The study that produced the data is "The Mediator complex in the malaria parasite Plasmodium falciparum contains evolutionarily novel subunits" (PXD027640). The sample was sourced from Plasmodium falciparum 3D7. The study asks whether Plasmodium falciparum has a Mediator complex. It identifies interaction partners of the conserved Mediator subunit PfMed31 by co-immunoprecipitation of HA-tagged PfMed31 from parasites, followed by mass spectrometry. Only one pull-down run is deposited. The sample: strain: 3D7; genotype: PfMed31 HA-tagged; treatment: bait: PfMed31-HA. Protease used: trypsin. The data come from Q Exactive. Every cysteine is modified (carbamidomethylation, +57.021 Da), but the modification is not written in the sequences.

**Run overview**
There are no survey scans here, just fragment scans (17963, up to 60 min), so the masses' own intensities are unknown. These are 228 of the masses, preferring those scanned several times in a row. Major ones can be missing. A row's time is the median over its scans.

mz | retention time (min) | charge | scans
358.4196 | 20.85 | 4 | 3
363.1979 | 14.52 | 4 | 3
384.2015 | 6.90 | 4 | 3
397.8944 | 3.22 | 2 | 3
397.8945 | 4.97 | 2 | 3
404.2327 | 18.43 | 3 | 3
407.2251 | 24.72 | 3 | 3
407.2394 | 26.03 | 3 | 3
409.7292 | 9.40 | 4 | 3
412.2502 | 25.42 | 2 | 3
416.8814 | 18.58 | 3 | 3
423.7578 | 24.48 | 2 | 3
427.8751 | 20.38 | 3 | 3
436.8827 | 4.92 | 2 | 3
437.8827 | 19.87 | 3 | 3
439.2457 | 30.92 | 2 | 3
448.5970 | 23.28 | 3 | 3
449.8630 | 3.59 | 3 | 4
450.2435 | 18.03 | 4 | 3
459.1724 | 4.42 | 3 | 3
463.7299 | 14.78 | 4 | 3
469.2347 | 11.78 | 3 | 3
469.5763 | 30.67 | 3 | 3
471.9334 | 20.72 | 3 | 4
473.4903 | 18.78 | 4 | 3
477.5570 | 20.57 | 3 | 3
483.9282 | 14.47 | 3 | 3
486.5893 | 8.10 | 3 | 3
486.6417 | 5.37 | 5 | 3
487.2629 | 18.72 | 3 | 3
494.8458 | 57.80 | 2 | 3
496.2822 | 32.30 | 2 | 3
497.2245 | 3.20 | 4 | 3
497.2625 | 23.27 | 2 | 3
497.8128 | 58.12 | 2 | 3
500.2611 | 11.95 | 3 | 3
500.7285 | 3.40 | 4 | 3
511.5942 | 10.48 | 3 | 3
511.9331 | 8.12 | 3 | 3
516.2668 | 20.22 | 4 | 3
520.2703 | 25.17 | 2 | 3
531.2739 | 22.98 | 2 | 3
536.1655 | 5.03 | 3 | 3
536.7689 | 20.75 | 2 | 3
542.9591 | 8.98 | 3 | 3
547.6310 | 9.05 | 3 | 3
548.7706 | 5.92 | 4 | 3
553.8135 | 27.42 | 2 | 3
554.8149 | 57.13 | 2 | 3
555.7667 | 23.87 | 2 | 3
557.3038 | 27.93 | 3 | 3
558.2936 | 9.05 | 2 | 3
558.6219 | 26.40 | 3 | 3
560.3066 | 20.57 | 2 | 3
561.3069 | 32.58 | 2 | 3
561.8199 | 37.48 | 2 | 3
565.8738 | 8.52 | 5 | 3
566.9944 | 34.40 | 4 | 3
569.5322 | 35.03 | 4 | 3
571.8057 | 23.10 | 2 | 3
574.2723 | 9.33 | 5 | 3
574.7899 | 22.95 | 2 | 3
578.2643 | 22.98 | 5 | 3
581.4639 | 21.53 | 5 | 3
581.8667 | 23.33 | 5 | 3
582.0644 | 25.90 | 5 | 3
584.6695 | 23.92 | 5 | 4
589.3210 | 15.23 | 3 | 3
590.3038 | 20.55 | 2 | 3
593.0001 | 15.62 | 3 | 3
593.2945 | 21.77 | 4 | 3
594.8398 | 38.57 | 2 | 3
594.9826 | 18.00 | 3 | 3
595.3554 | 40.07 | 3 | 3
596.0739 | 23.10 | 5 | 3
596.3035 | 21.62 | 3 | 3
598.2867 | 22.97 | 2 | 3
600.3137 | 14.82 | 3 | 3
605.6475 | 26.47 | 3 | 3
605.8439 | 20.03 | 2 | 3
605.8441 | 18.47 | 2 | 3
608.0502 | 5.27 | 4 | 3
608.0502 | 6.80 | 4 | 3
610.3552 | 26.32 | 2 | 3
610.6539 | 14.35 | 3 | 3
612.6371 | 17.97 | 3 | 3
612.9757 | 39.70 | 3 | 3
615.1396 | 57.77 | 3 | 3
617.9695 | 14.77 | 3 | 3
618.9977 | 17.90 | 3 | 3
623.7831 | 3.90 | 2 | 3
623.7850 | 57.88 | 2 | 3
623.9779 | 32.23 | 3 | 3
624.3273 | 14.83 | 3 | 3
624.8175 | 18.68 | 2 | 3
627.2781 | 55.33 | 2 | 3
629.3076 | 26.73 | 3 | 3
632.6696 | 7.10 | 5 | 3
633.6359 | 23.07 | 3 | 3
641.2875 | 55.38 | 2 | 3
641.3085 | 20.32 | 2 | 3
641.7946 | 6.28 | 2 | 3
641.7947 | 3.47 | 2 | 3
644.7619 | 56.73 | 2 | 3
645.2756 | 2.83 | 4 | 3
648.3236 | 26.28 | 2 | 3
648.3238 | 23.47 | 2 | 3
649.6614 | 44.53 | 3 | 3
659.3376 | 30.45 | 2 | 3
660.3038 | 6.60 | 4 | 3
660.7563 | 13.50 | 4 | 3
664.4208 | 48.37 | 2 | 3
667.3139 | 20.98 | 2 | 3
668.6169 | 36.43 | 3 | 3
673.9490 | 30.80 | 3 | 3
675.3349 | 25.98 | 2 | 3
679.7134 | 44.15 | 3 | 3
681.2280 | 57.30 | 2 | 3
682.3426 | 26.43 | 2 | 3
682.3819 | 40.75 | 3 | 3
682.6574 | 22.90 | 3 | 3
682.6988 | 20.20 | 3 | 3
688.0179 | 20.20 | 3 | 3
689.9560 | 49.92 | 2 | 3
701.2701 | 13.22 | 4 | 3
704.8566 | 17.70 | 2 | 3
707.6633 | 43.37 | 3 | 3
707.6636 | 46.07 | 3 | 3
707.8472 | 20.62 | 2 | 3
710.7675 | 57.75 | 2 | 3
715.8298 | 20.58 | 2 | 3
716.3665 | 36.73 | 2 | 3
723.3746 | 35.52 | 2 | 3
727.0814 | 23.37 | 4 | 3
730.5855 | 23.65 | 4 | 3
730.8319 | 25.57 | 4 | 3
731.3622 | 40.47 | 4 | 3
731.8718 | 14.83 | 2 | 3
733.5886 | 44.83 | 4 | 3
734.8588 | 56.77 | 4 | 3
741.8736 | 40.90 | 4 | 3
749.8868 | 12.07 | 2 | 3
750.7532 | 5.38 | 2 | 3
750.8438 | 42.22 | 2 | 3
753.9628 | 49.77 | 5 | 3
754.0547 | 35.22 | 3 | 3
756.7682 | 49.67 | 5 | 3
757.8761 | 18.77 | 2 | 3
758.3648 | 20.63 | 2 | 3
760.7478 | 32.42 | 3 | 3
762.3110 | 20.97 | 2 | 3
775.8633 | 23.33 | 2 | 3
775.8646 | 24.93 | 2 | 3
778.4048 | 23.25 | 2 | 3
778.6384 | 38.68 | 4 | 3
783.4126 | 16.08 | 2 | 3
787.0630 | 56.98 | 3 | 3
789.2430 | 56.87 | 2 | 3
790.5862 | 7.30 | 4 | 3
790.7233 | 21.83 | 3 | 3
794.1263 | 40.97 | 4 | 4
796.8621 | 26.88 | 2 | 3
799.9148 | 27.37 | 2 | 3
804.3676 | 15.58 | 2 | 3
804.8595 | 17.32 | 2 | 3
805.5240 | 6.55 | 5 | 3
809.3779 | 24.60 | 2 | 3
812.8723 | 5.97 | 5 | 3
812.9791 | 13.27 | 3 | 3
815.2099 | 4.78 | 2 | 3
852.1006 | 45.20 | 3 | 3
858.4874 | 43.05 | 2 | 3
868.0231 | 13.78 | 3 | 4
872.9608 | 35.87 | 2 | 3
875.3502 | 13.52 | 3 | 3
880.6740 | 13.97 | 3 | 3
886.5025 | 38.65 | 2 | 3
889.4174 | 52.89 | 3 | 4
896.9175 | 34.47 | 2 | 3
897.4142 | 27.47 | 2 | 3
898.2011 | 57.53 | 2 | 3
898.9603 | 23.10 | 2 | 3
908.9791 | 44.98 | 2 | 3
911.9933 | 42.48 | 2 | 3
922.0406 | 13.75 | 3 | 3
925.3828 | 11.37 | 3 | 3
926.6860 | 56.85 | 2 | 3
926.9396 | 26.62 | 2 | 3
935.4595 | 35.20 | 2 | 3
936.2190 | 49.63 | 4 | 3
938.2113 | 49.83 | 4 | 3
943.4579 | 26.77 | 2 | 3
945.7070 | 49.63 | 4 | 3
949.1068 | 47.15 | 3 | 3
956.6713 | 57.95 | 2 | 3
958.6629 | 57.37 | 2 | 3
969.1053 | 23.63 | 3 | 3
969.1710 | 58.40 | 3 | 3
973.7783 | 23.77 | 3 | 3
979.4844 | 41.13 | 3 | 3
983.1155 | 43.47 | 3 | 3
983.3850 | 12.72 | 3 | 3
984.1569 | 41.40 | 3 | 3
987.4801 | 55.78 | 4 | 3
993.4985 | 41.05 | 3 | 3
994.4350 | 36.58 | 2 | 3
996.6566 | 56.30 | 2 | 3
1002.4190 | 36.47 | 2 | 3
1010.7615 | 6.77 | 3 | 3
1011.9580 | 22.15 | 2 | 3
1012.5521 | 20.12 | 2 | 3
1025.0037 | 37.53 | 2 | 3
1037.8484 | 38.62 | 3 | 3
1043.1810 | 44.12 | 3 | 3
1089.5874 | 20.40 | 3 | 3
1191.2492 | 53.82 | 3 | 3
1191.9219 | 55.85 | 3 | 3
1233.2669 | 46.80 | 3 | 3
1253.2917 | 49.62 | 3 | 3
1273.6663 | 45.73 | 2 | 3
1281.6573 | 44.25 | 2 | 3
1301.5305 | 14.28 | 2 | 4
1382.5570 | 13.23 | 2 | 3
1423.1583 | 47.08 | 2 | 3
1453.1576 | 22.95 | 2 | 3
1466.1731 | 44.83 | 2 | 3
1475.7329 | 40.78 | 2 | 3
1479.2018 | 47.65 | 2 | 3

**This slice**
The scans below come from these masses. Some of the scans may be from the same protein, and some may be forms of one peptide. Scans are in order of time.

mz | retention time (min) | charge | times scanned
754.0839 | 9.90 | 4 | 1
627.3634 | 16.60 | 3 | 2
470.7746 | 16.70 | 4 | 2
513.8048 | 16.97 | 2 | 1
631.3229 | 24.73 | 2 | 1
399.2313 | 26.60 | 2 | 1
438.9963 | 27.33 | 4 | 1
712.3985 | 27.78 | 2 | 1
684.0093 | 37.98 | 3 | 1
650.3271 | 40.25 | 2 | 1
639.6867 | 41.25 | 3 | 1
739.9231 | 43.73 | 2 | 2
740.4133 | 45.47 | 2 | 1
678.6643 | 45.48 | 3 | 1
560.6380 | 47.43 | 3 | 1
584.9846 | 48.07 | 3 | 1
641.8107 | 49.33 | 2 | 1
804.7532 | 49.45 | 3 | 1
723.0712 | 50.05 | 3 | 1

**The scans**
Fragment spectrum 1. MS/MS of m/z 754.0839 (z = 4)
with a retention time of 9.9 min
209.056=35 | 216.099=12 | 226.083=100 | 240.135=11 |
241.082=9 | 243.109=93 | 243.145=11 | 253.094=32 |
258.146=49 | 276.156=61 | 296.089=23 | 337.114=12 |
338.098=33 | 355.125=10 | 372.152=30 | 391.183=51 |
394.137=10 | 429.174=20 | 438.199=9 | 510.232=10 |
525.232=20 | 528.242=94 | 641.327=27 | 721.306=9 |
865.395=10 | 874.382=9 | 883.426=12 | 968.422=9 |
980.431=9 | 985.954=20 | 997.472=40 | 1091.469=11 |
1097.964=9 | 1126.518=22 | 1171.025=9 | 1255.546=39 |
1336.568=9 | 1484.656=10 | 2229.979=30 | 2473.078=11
First choice: NQEGINECVNKENTQEENQNIHDEK, very strong
From: Arginyl-tRNA--protein transferase (PF3D7_0212900, O96210)
Peak labels:
- 216.10: int(NT)
- 226.08: b2-NH3
- 243.11: b2
- 243.15: int(NK)
- 253.09: int(HD)
- 258.15: y2-H2O
- 276.16: y2
- 355.13: b3-NH3
- 372.15: b3
- 391.18: y3
- 429.17: b4
- 510.23: y4-H2O
- 525.23: b5-NH3
- 528.24: y4
- 641.33: y5
- 883.43: y7
- 997.47: y8
- 1126.52: y9
- 1255.55: y10
- 1484.66: y12

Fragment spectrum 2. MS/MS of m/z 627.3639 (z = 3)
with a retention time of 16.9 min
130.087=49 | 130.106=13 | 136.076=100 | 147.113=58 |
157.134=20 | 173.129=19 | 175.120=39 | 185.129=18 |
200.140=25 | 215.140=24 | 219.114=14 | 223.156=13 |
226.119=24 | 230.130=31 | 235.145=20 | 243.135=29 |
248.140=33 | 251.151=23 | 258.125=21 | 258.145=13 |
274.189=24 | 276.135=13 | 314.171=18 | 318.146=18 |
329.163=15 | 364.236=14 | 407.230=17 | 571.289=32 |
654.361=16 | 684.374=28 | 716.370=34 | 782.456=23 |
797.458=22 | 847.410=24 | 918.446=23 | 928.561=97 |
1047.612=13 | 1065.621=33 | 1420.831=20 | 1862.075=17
First choice: QFALEILHPNKGSVAKK, strong
From: 40S ribosomal protein S24 (PF3D7_0519400, Q8I3R6)
Peak labels:
- 130.09: y1-NH3
- 147.11: y1
- 157.13: int(AL-CO)
- 185.13: int(AL)
- 200.14: int(AK)
- 215.14: int(LE-CO)
- 219.11: int(FA)
- 223.16: int(LH-CO)
- 243.14: int(LE)
- 248.14: a2
- 251.15: int(LH)
- 258.13: b2-H2O
- 258.15: int(SVA)
- 276.14: b2
- 314.17: int(ALE)
- 329.16: b3-H2O
- 364.24: int(ILH)
- 571.29: b5-H2O
- 684.37: b6-H2O
- 797.46: b7-H2O
- 928.56: y9
- 1047.61: y10-H2O
- 1065.62: y10
- 1420.83: y13

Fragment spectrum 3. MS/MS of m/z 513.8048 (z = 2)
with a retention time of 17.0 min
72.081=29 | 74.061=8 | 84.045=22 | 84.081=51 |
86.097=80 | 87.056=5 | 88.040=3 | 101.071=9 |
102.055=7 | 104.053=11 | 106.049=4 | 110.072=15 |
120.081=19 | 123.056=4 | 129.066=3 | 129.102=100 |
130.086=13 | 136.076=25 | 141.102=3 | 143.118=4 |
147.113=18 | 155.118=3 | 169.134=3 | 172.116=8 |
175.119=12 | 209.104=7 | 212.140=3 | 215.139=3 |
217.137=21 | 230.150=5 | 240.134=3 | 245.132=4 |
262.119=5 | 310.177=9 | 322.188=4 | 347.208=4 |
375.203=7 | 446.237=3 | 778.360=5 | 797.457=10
First choice: TKGFGLIYK, strong
From: 40S ribosomal protein S24 (PF3D7_0519400, Q8I3R6)
Peak labels:
- 74.06: a1
- 84.08: K-NH3 immonium
- 86.10: L/I immonium
- 120.08: F immonium
- 129.10: y1-H2O
- 130.09: y1-NH3
- 136.08: Y immonium
- 147.11: y1
- 212.14: b2-H2O
- 230.15: b2
- 262.12: int(GFG)
- 310.18: y2
- 375.20: int(GFGL)
- 797.46: y7

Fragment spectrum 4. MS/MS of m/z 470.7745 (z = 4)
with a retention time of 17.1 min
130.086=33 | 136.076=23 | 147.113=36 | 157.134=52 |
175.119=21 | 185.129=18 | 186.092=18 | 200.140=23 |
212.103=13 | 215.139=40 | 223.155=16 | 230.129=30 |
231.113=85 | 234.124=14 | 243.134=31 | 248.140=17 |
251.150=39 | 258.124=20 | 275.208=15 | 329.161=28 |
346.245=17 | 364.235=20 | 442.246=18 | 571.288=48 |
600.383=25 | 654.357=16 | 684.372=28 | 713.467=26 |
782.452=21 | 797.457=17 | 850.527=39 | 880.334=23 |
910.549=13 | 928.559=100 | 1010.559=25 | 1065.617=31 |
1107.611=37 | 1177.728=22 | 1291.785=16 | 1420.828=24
Same neutral mass as scan 2, in a different charge state and at about the same time. Shared peaks include scan 2's y1, y9, y10 and y13.
First choice: QFALEILHPNKGSVAKK, strong
From: 40S ribosomal protein S24 (PF3D7_0519400, Q8I3R6)
Peak labels:
- 130.09: y1-NH3
- 147.11: y1
- 157.13: int(AL-CO)
- 185.13: int(AL)
- 200.14: int(AK)
- 212.10: int(PN)
- 215.14: int(LE-CO)
- 223.16: int(LH-CO)
- 243.13: int(LE)
- 248.14: a2
- 251.15: int(LH)
- 258.12: b2-H2O
- 275.21: y2
- 329.16: b3-H2O
- 346.25: y3
- 364.24: int(ILH)
- 442.25: b4-H2O
- 571.29: b5-H2O
- 684.37: b6-H2O
- 797.46: b7-H2O
- 910.55: y9-H2O
- 928.56: y9
- 1065.62: y10
- 1291.79: y12
- 1420.83: y13

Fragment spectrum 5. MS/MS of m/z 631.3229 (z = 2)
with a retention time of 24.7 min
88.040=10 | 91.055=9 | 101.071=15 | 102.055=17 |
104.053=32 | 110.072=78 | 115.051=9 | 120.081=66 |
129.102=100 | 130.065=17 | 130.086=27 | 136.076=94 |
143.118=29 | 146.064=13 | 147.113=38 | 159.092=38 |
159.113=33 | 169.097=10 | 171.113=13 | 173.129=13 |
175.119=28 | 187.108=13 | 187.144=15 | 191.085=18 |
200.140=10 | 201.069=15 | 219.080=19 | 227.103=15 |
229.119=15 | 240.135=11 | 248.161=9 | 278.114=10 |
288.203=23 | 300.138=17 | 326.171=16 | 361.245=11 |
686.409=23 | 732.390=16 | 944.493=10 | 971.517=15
First choice: MSVEEPEVLTK, very strong
From: Arginyl-tRNA--protein transferase (PF3D7_0212900, O96210)
Peak labels:
- 102.06: E immonium
- 104.05: M immonium
- 129.10: y1-H2O
- 130.09: y1-NH3
- 147.11: y1
- 191.09: a2
- 201.07: b2-H2O
- 219.08: b2
- 248.16: y2
- 300.14: b3-H2O
- 326.17: int(PEV)
- 361.25: y3
- 686.41: y6
- 944.49: y8

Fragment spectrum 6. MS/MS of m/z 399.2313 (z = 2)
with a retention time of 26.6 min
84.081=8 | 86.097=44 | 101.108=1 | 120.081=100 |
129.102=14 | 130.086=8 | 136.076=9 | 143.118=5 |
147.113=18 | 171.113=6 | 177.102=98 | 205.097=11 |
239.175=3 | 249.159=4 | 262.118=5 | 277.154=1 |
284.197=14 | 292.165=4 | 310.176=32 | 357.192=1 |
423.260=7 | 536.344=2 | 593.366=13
First choice: GFGLIYK, strong
From: 40S ribosomal protein S24 (PF3D7_0519400, Q8I3R6)
Peak labels:
- 84.08: K-NH3 immonium
- 86.10: L/I immonium
- 101.11: K immonium
- 120.08: F immonium
- 129.10: y1-H2O
- 130.09: y1-NH3
- 136.08: Y immonium
- 143.12: int(GL-CO)
- 147.11: y1
- 171.11: int(GL)
- 177.10: a2
- 205.10: b2
- 249.16: int(IY-CO)
- 262.12: b3
- 277.15: int(IY)
- 284.20: int(GLI)
- 292.17: y2-H2O
- 310.18: y2
- 357.19: b4-H2O
- 423.26: y3
- 536.34: y4
- 593.37: y5

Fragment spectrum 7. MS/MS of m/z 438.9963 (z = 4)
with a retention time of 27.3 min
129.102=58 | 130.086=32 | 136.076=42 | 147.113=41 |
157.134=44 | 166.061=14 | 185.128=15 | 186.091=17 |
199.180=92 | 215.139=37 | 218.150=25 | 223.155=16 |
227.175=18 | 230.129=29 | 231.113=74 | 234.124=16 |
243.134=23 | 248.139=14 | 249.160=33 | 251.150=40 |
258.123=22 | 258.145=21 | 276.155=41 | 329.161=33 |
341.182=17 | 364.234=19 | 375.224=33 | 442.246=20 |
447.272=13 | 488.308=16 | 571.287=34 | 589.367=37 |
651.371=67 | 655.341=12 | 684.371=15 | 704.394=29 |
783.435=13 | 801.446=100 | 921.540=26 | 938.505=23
Compared with scan 4, this peptide measures about 127.11 Da lighter. The peaks in common include scan 4's y1. Moved by the same mass: scan 4's y9 to 801.45 (y8 here), y10 to 938.51 (y9 here).
First choice: QFALEILHPN[Deamidated]KGSVAK, strong
From: 40S ribosomal protein S24 (PF3D7_0519400, Q8I3R6)
Peak labels:
- 129.10: y1-H2O
- 130.09: y1-NH3
- 147.11: y1
- 218.15: y2
- 248.14: a2
- 258.12: b2-H2O
- 258.15: int(SVA)
- 329.16: b3-H2O
- 341.18: int(PN[Deamidated]K)
- 364.23: int(ILH)
- 442.25: b4-H2O
- 571.29: b5-H2O
- 589.37: y6
- 684.37: b6-H2O
- 704.39: y7
- 783.44: y8-H2O
- 801.45: y8
- 938.51: y9

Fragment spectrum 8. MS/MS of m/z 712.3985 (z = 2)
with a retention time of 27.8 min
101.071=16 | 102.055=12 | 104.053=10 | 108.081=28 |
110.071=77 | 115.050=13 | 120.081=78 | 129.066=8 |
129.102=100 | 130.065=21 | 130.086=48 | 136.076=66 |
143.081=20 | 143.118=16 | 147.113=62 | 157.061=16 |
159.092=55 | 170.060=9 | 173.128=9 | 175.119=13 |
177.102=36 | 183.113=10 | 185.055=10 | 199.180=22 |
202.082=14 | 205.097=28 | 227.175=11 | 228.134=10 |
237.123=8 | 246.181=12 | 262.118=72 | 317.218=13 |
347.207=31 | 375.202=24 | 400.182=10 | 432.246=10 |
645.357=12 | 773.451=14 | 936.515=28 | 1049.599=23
Against scan 6, the neutral mass is about 626.33 Da heavier. Shared peaks include that scan's b2, b3 and y1. Moved by the same mass: that scan's y2 to 936.52 (y8 here), y3 to 1049.60 (y9 here).
First choice: GFGLIYKNVDAVK, very strong
From: 40S ribosomal protein S24 (PF3D7_0519400, Q8I3R6)
Peak labels:
- 120.08: F immonium
- 129.10: y1-H2O
- 130.09: y1-NH3
- 136.08: Y immonium
- 147.11: y1
- 177.10: a2
- 199.18: int(LI-CO)
- 205.10: b2
- 227.18: int(LI)
- 246.18: y2
- 262.12: b3
- 317.22: y3
- 347.21: a4
- 375.20: b4
- 400.18: int(NVDA)
- 432.25: y4
- 645.36: y6
- 773.45: y7
- 936.52: y8
- 1049.60: y9

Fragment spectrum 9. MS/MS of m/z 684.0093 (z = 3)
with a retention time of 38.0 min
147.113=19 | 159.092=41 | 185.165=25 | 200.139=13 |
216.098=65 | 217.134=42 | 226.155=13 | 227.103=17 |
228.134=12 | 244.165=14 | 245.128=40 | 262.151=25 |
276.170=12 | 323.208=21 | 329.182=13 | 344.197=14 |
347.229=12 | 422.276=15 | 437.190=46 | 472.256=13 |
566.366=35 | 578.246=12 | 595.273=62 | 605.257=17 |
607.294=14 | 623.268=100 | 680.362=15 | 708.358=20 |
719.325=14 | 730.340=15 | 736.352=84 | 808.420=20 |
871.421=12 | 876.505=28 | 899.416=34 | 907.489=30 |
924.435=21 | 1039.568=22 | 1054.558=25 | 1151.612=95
First choice: HGQNWLYPFVQEEFKK, very strong
From: Arginyl-tRNA--protein transferase (PF3D7_0212900, O96210)
Peak labels:
- 147.11: y1
- 159.09: W immonium
- 200.14: int(VQ-CO)
- 217.13: int(PF-CO)
- 228.13: int(VQ)
- 245.13: int(PF)
- 276.17: int(FK)
- 344.20: int(PFV)
- 422.28: y3
- 437.19: b4
- 472.26: int(PFVQ)
- 595.27: a5
- 605.26: b5-H2O
- 623.27: b5
- 680.36: y5
- 708.36: a6
- 719.33: b6-NH3
- 730.34: int(PFVQEE)
- 736.35: b6
- 808.42: y6
- 871.42: a7
- 899.42: b7
- 907.49: y7
- 1054.56: y8
- 1151.61: y9

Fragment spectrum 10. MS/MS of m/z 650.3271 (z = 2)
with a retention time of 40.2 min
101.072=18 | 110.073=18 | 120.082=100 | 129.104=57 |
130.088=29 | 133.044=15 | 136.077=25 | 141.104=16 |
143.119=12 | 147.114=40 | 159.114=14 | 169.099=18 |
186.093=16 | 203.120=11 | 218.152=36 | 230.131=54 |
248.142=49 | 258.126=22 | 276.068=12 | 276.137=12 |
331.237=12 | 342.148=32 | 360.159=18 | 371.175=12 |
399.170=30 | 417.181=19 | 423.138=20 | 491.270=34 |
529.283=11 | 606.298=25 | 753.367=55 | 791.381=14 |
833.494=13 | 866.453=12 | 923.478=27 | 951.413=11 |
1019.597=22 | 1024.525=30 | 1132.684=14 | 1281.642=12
First choice: QFTGLFDCLAK, strong
From: ADP/ATP translocase (PF3D7_1037300, Q8IJ34)
Peak labels:
- 101.07: a1
- 120.08: F immonium
- 129.10: y1-H2O
- 130.09: y1-NH3
- 133.04: C(cam) immonium
- 147.11: y1
- 218.15: y2
- 248.14: a2
- 258.13: b2-H2O
- 276.07: int(DC)
- 276.14: b2
- 331.24: y3
- 360.16: b3-NH3
- 417.18: b4-NH3
- 423.14: int(FDC)
- 491.27: y4
- 529.28: b5-H2O
- 606.30: y5
- 753.37: y6
- 791.38: b7-H2O
- 866.45: y7
- 923.48: y8
- 951.41: b8-H2O
- 1024.53: y9

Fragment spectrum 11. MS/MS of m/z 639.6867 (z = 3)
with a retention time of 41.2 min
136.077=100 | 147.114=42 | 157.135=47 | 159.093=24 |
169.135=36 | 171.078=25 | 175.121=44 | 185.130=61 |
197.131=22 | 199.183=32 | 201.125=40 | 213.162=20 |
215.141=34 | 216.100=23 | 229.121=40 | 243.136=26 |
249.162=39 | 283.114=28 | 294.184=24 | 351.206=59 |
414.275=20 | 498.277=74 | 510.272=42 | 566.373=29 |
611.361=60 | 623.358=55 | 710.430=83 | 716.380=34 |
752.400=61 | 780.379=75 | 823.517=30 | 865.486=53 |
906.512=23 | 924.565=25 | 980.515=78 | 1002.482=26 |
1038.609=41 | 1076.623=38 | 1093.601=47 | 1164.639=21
First choice: M[Oxidation]YKLNNVNTIVLFGFK, strong
From: 40S ribosomal protein S24 (PF3D7_0519400, Q8I3R6)
Peak labels:
- 136.08: Y immonium
- 147.11: y1
- 283.11: a2
- 294.18: y2
- 351.21: y3
- 498.28: y4
- 611.36: y5
- 710.43: y6
- 716.38: b6-CH4SO
- 780.38: b6
- 823.52: y7
- 924.57: y8
- 1038.61: y9

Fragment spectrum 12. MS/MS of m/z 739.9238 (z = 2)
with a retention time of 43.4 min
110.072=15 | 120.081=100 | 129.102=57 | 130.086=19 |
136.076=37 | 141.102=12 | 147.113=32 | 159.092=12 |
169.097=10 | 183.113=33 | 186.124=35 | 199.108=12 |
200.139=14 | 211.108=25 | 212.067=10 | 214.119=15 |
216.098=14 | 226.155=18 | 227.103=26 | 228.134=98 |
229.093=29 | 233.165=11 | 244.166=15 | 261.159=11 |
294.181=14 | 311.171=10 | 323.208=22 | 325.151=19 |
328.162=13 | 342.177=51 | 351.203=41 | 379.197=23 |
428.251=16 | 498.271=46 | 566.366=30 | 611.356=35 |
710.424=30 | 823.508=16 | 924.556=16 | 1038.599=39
Against scan 11, this peptide measures about 438.21 Da lighter. The peaks in common include scan 11's y2, y3, y4, y5, y6, y7, y8 and y9. Shifted by that mass: scan 11's b6 to 342.18 (b3 here).
First choice: LNNVNTIVLFGFK, very strong
From: 40S ribosomal protein S24 (PF3D7_0519400, Q8I3R6)
Peak labels:
- 120.08: F immonium
- 129.10: y1-H2O
- 130.09: y1-NH3
- 147.11: y1
- 186.12: int(NV-CO)
- 200.14: a2
- 211.11: b2-NH3
- 214.12: int(NV)
- 216.10: int(NT)
- 228.13: b2
- 229.09: int(NN)
- 233.17: int(LF-CO)
- 261.16: int(LF)
- 294.18: y2
- 325.15: b3-NH3
- 328.16: int(NNV)
- 342.18: b3
- 351.20: y3
- 428.25: int(VNTI)
- 498.27: y4
- 611.36: y5
- 710.42: y6
- 823.51: y7
- 924.56: y8
- 1038.60: y9

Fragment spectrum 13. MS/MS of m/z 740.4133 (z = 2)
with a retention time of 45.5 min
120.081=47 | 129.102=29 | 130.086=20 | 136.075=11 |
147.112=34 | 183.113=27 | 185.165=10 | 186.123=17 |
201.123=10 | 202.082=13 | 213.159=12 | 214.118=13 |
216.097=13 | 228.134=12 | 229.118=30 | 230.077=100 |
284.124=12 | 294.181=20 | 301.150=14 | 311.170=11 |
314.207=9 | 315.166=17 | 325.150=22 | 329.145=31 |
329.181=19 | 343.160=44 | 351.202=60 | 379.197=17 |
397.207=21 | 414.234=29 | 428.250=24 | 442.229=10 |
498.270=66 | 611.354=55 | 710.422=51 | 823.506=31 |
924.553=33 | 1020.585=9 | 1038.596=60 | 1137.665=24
Compared with scan 12, this peptide measures about 0.98 Da heavier. Recurring here: scan 12's y2, y3, y4, y5, y6, y7, y8 and y9. Moved by the same mass: that scan's b2 to 229.12, b3 to 343.16.
First choice: LN[Deamidated]NVNTIVLFGFK, strong; alternatively LNN[Deamidated]VNTIVLFGFK, very weak
Localization is not certain.
From: 40S ribosomal protein S24 (PF3D7_0519400, Q8I3R6)
Peak labels (best match):
- 120.08: F immonium
- 129.10: y1-H2O
- 130.09: y1-NH3
- 147.11: y1
- 185.17: int(IV-CO)
- 186.12: int(NV-CO)
- 201.12: a2
- 202.08: int(N[Deamidated]N-CO)
- 213.16: int(IV)
- 214.12: int(NV)
- 216.10: int(NT)
- 229.12: b2
- 230.08: int(N[Deamidated]N)
- 294.18: y2
- 311.17: int(NTI-H2O)
- 314.21: int(TIV)
- 315.17: a3
- 325.15: b3-H2O
- 329.15: int(N[Deamidated]NV)
- 329.18: int(NTI)
- 343.16: b3
- 351.20: y3
- 414.23: a4
- 428.25: int(VNTI)
- 442.23: b4
- 498.27: y4
- 611.35: y5
- 710.42: y6
- 823.51: y7
- 924.55: y8
- 1020.59: y9-H2O
- 1038.60: y9
- 1137.67: y10

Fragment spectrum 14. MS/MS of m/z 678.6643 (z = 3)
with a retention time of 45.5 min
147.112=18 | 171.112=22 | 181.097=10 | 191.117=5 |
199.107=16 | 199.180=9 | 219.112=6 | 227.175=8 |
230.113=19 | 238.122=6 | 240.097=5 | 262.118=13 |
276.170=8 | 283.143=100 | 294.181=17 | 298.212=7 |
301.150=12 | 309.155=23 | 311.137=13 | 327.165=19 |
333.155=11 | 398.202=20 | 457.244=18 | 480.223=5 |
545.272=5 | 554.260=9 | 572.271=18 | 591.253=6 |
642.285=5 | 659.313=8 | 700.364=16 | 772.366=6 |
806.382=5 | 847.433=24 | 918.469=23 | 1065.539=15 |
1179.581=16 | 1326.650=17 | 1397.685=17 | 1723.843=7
First choice: YFPTQAFNFAFKDYFK, very strong
From: ADP/ATP translocase (PF3D7_1037300, Q8IJ34)
Peak labels:
- 147.11: y1
- 171.11: int(PT-CO)
- 181.10: int(PT-H2O)
- 191.12: int(AF-CO)
- 199.11: int(PT)
- 219.11: int(AF)
- 230.11: int(TQ)
- 262.12: int(FN)
- 276.17: y2-H2O
- 283.14: a2
- 294.18: y2
- 301.15: int(TQA)
- 309.16: int(PTQ-H2O)
- 311.14: b2
- 327.17: int(PTQ)
- 333.16: int(AFN)
- 398.20: int(PTQA)
- 457.24: y3
- 480.22: int(AFNF)
- 545.27: int(PTQAF)
- 554.26: y4-H2O
- 572.27: y4
- 659.31: int(PTQAFN)
- 700.36: y5
- 847.43: y6
- 918.47: y7
- 1065.54: y8
- 1179.58: y9
- 1326.65: y10
- 1397.69: y11
- 1723.84: y14

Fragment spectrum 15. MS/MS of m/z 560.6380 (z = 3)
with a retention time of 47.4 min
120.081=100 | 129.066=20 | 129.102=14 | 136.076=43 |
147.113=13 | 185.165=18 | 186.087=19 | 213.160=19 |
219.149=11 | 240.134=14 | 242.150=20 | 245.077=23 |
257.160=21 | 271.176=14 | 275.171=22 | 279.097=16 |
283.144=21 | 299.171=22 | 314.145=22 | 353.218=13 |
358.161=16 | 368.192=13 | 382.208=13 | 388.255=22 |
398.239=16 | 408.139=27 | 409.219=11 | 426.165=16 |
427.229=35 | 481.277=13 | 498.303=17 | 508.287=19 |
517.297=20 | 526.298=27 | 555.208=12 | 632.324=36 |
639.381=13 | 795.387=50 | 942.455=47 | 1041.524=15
First choice: GAGGALVLVFYDELQK, very strong
From: ADP/ATP translocase (PF3D7_1037300, Q8IJ34)
Peak labels:
- 120.08: F immonium
- 129.07: b2
- 129.10: y1-H2O
- 136.08: Y immonium
- 147.11: y1
- 185.17: int(LV-CO)
- 186.09: b3
- 213.16: int(LV)
- 242.15: int(LQ)
- 245.08: int(DE)
- 257.16: y2-H2O
- 275.17: y2
- 279.10: int(YD)
- 299.17: int(GGAL)
- 314.15: b5
- 358.16: int(DEL)
- 388.26: y3
- 408.14: int(YDE)
- 409.22: b6-H2O
- 426.17: int(FYD)
- 427.23: b6
- 498.30: a7
- 508.29: b7-H2O
- 517.30: y4
- 526.30: b7
- 555.21: int(FYDE)
- 632.32: y5
- 639.38: b8
- 795.39: y6
- 942.46: y7
- 1041.52: y8

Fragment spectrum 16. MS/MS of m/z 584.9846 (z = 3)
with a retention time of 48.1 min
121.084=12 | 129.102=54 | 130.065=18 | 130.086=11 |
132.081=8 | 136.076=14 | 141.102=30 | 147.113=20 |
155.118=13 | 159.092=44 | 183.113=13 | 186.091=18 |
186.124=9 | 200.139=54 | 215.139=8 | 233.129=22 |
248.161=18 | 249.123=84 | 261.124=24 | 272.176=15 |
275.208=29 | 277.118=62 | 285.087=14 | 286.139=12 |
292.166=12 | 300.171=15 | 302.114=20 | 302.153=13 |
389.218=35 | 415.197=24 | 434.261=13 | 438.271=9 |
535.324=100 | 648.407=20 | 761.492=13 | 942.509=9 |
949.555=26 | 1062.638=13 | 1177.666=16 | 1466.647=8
First choice: FELWDLGMLLPYKK, very strong
From: Arginyl-tRNA--protein transferase (PF3D7_0212900, O96210)
Peak labels:
- 129.10: y1-H2O
- 130.09: y1-NH3
- 136.08: Y immonium
- 147.11: y1
- 159.09: W immonium
- 233.13: int(PY-CO)
- 249.12: a2
- 261.12: int(PY)
- 272.18: int(LW-CO)
- 275.21: y2
- 277.12: b2
- 286.14: int(DLG)
- 292.17: int(YK)
- 300.17: int(LW)
- 302.11: int(WD)
- 302.15: int(LGM)
- 389.22: int(PYK)
- 415.20: int(LWD)
- 438.27: y3
- 535.32: y4
- 648.41: y5
- 761.49: y6
- 949.56: y8
- 1062.64: y9
- 1177.67: y10

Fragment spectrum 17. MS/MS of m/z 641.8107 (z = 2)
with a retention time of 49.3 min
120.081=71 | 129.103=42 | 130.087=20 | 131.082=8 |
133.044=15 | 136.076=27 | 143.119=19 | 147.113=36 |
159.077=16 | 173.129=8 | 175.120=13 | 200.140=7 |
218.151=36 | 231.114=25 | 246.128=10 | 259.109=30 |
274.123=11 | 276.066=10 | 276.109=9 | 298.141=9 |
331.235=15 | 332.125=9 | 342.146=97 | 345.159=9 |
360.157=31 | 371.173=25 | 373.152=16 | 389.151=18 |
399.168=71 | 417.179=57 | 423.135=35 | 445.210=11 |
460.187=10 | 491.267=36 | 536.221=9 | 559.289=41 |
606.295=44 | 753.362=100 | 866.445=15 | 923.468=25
Relative to scan 10, this peptide measures about 17.03 Da lighter. Recurring here: that scan's y1, y2, y3, y4, y5, y6, y7 and y8. Moved by the same mass: that scan's b2 to 259.11.
First choice: [Gln->pyro-Glu]-QFTGLFDCLAK, very strong
From: ADP/ATP translocase (PF3D7_1037300, Q8IJ34)
Peak labels:
- 120.08: F immonium
- 129.10: y1-H2O
- 130.09: y1-NH3
- 131.08: int(TG-CO)
- 133.04: C(cam) immonium
- 147.11: y1
- 159.08: int(TG)
- 200.14: y2-H2O
- 218.15: y2
- 231.11: a2
- 246.13: int(CL-CO)
- 259.11: b2
- 274.12: int(CL)
- 276.07: int(DC)
- 331.24: y3
- 342.15: b3-H2O
- 345.16: int(CLA)
- 360.16: b3
- 389.15: int(DCL)
- 399.17: b4-H2O
- 417.18: b4
- 423.14: int(FDC)
- 460.19: int(DCLA)
- 491.27: y4
- 536.22: int(LFDC)
- 606.30: y5
- 753.36: y6
- 866.45: y7
- 923.47: y8

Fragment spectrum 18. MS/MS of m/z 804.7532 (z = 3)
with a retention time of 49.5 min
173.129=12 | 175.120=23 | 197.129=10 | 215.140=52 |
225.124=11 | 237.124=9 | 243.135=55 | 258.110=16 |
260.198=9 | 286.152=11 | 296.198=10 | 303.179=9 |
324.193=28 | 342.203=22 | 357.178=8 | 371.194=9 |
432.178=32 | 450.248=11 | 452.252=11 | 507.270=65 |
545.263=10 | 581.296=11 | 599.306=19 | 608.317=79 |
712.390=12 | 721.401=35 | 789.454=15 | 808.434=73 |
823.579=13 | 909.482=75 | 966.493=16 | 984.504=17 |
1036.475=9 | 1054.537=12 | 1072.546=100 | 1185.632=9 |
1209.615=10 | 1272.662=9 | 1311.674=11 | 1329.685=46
First choice: ELVAGEIGNTVGSIYTSLTGFQR, very strong
From: Arginyl-tRNA--protein transferase (PF3D7_0212900, O96210)
Peak labels:
- 175.12: y1
- 215.14: a2
- 225.12: b2-H2O
- 243.14: b2
- 258.11: int(AGE)
- 286.15: y2-NH3
- 303.18: y2
- 324.19: b3-H2O
- 342.20: b3
- 357.18: int(VAGE)
- 371.19: int(AGEI)
- 450.25: y3
- 452.25: b5-H2O
- 507.27: y4
- 581.30: b6-H2O
- 599.31: b6
- 608.32: y5
- 712.39: b7
- 721.40: y6
- 808.43: y7
- 909.48: y8
- 966.49: b10-H2O
- 984.50: b10
- 1054.54: y9-H2O
- 1072.55: y9
- 1185.63: y10
- 1209.62: b13-H2O
- 1272.66: y11
- 1311.67: y12-H2O
- 1329.69: y12

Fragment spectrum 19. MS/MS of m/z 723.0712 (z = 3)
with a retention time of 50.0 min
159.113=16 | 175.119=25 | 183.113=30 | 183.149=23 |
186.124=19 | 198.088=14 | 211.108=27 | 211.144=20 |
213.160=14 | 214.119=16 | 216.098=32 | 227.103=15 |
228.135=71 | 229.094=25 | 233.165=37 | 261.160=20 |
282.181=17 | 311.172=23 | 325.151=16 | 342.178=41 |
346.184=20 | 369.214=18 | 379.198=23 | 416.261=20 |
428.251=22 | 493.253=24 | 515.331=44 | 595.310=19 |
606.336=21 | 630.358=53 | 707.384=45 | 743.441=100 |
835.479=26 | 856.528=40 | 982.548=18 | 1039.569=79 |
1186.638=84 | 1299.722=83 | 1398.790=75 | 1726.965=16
Against scan 12, this peptide measures about 688.36 Da heavier. The peaks in common include scan 12's b2 and b3. Shifted by that mass: scan 12's y1 to 835.48 (y8 here), y2 to 982.55 (y9 here), y3 to 1039.57 (y10 here), y4 to 1186.64 (y11 here), y5 to 1299.72 (y12 here).
First choice: LNNVNTIVLFGFKTLFGGGR, very strong
From: 40S ribosomal protein S24 (PF3D7_0519400, Q8I3R6)
Peak labels:
- 175.12: y1
- 186.12: int(NV-CO)
- 198.09: int(NT-H2O)
- 211.11: b2-NH3
- 213.16: int(IV)
- 214.12: int(NV)
- 216.10: int(NT)
- 228.14: b2
- 229.09: int(NN)
- 233.17: int(LF-CO)
- 261.16: int(LF)
- 325.15: b3-NH3
- 342.18: b3
- 346.18: y4
- 428.25: int(VNTI)
- 493.25: y5
- 606.34: y6
- 707.38: y7
- 835.48: y8
- 982.55: y9
- 1039.57: y10
- 1186.64: y11
- 1299.72: y12
- 1398.79: y13
- 1726.97: y16

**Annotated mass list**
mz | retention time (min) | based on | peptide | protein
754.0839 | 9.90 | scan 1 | NQEGINECVNKENTQEENQNIHDEK | Arginyl-tRNA--protein transferase (O96210)
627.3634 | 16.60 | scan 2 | QFALEILHPNKGSVAKK | 40S ribosomal protein S24 (Q8I3R6)
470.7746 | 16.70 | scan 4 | QFALEILHPNKGSVAKK | 40S ribosomal protein S24 (Q8I3R6)
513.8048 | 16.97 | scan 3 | TKGFGLIYK | 40S ribosomal protein S24 (Q8I3R6)
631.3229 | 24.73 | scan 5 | MSVEEPEVLTK | Arginyl-tRNA--protein transferase (O96210)
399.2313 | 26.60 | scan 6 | GFGLIYK | 40S ribosomal protein S24 (Q8I3R6)
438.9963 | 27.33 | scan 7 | QFALEILHPN[Deamidated]KGSVAK | 40S ribosomal protein S24 (Q8I3R6)
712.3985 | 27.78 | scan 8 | GFGLIYKNVDAVK | 40S ribosomal protein S24 (Q8I3R6)
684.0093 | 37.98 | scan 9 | HGQNWLYPFVQEEFKK | Arginyl-tRNA--protein transferase (O96210)
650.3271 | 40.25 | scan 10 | QFTGLFDCLAK | ADP/ATP translocase (Q8IJ34)
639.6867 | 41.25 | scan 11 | M[Oxidation]YKLNNVNTIVLFGFK | 40S ribosomal protein S24 (Q8I3R6)
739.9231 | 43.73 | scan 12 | LNNVNTIVLFGFK | 40S ribosomal protein S24 (Q8I3R6)
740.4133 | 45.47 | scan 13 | LN[Deamidated]NVNTIVLFGFK (site uncertain) | 40S ribosomal protein S24 (Q8I3R6)
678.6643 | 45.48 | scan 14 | YFPTQAFNFAFKDYFK | ADP/ATP translocase (Q8IJ34)
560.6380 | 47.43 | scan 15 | GAGGALVLVFYDELQK | ADP/ATP translocase (Q8IJ34)
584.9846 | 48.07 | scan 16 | FELWDLGMLLPYKK | Arginyl-tRNA--protein transferase (O96210)
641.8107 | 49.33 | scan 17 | [Gln->pyro-Glu]-QFTGLFDCLAK | ADP/ATP translocase (Q8IJ34)
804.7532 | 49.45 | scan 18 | ELVAGEIGNTVGSIYTSLTGFQR | Arginyl-tRNA--protein transferase (O96210)
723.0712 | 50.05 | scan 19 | LNNVNTIVLFGFKTLFGGGR | 40S ribosomal protein S24 (Q8I3R6)

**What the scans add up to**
- Scans 1, 5, 9, 16 and 18: 5 peptides of Arginyl-tRNA--protein transferase (PF3D7_0212900, O96210). These scans cover residues 28-52, 78-88, 219-234, 257-279 and 300-313 of its 365 residues.
- Scans 2, 3, 4, 6, 7, 8, 11, 12, 13 and 19: 8 peptides of 40S ribosomal protein S24 (PF3D7_0519400, Q8I3R6). These scans cover residues 22-38 and 47-84 of its 133 residues.
- Scans 10, 14, 15 and 17: 3 peptides of ADP/ATP translocase (PF3D7_1037300, Q8IJ34). These scans cover residues 84-99, 154-164 and 284-299 of its 301 residues.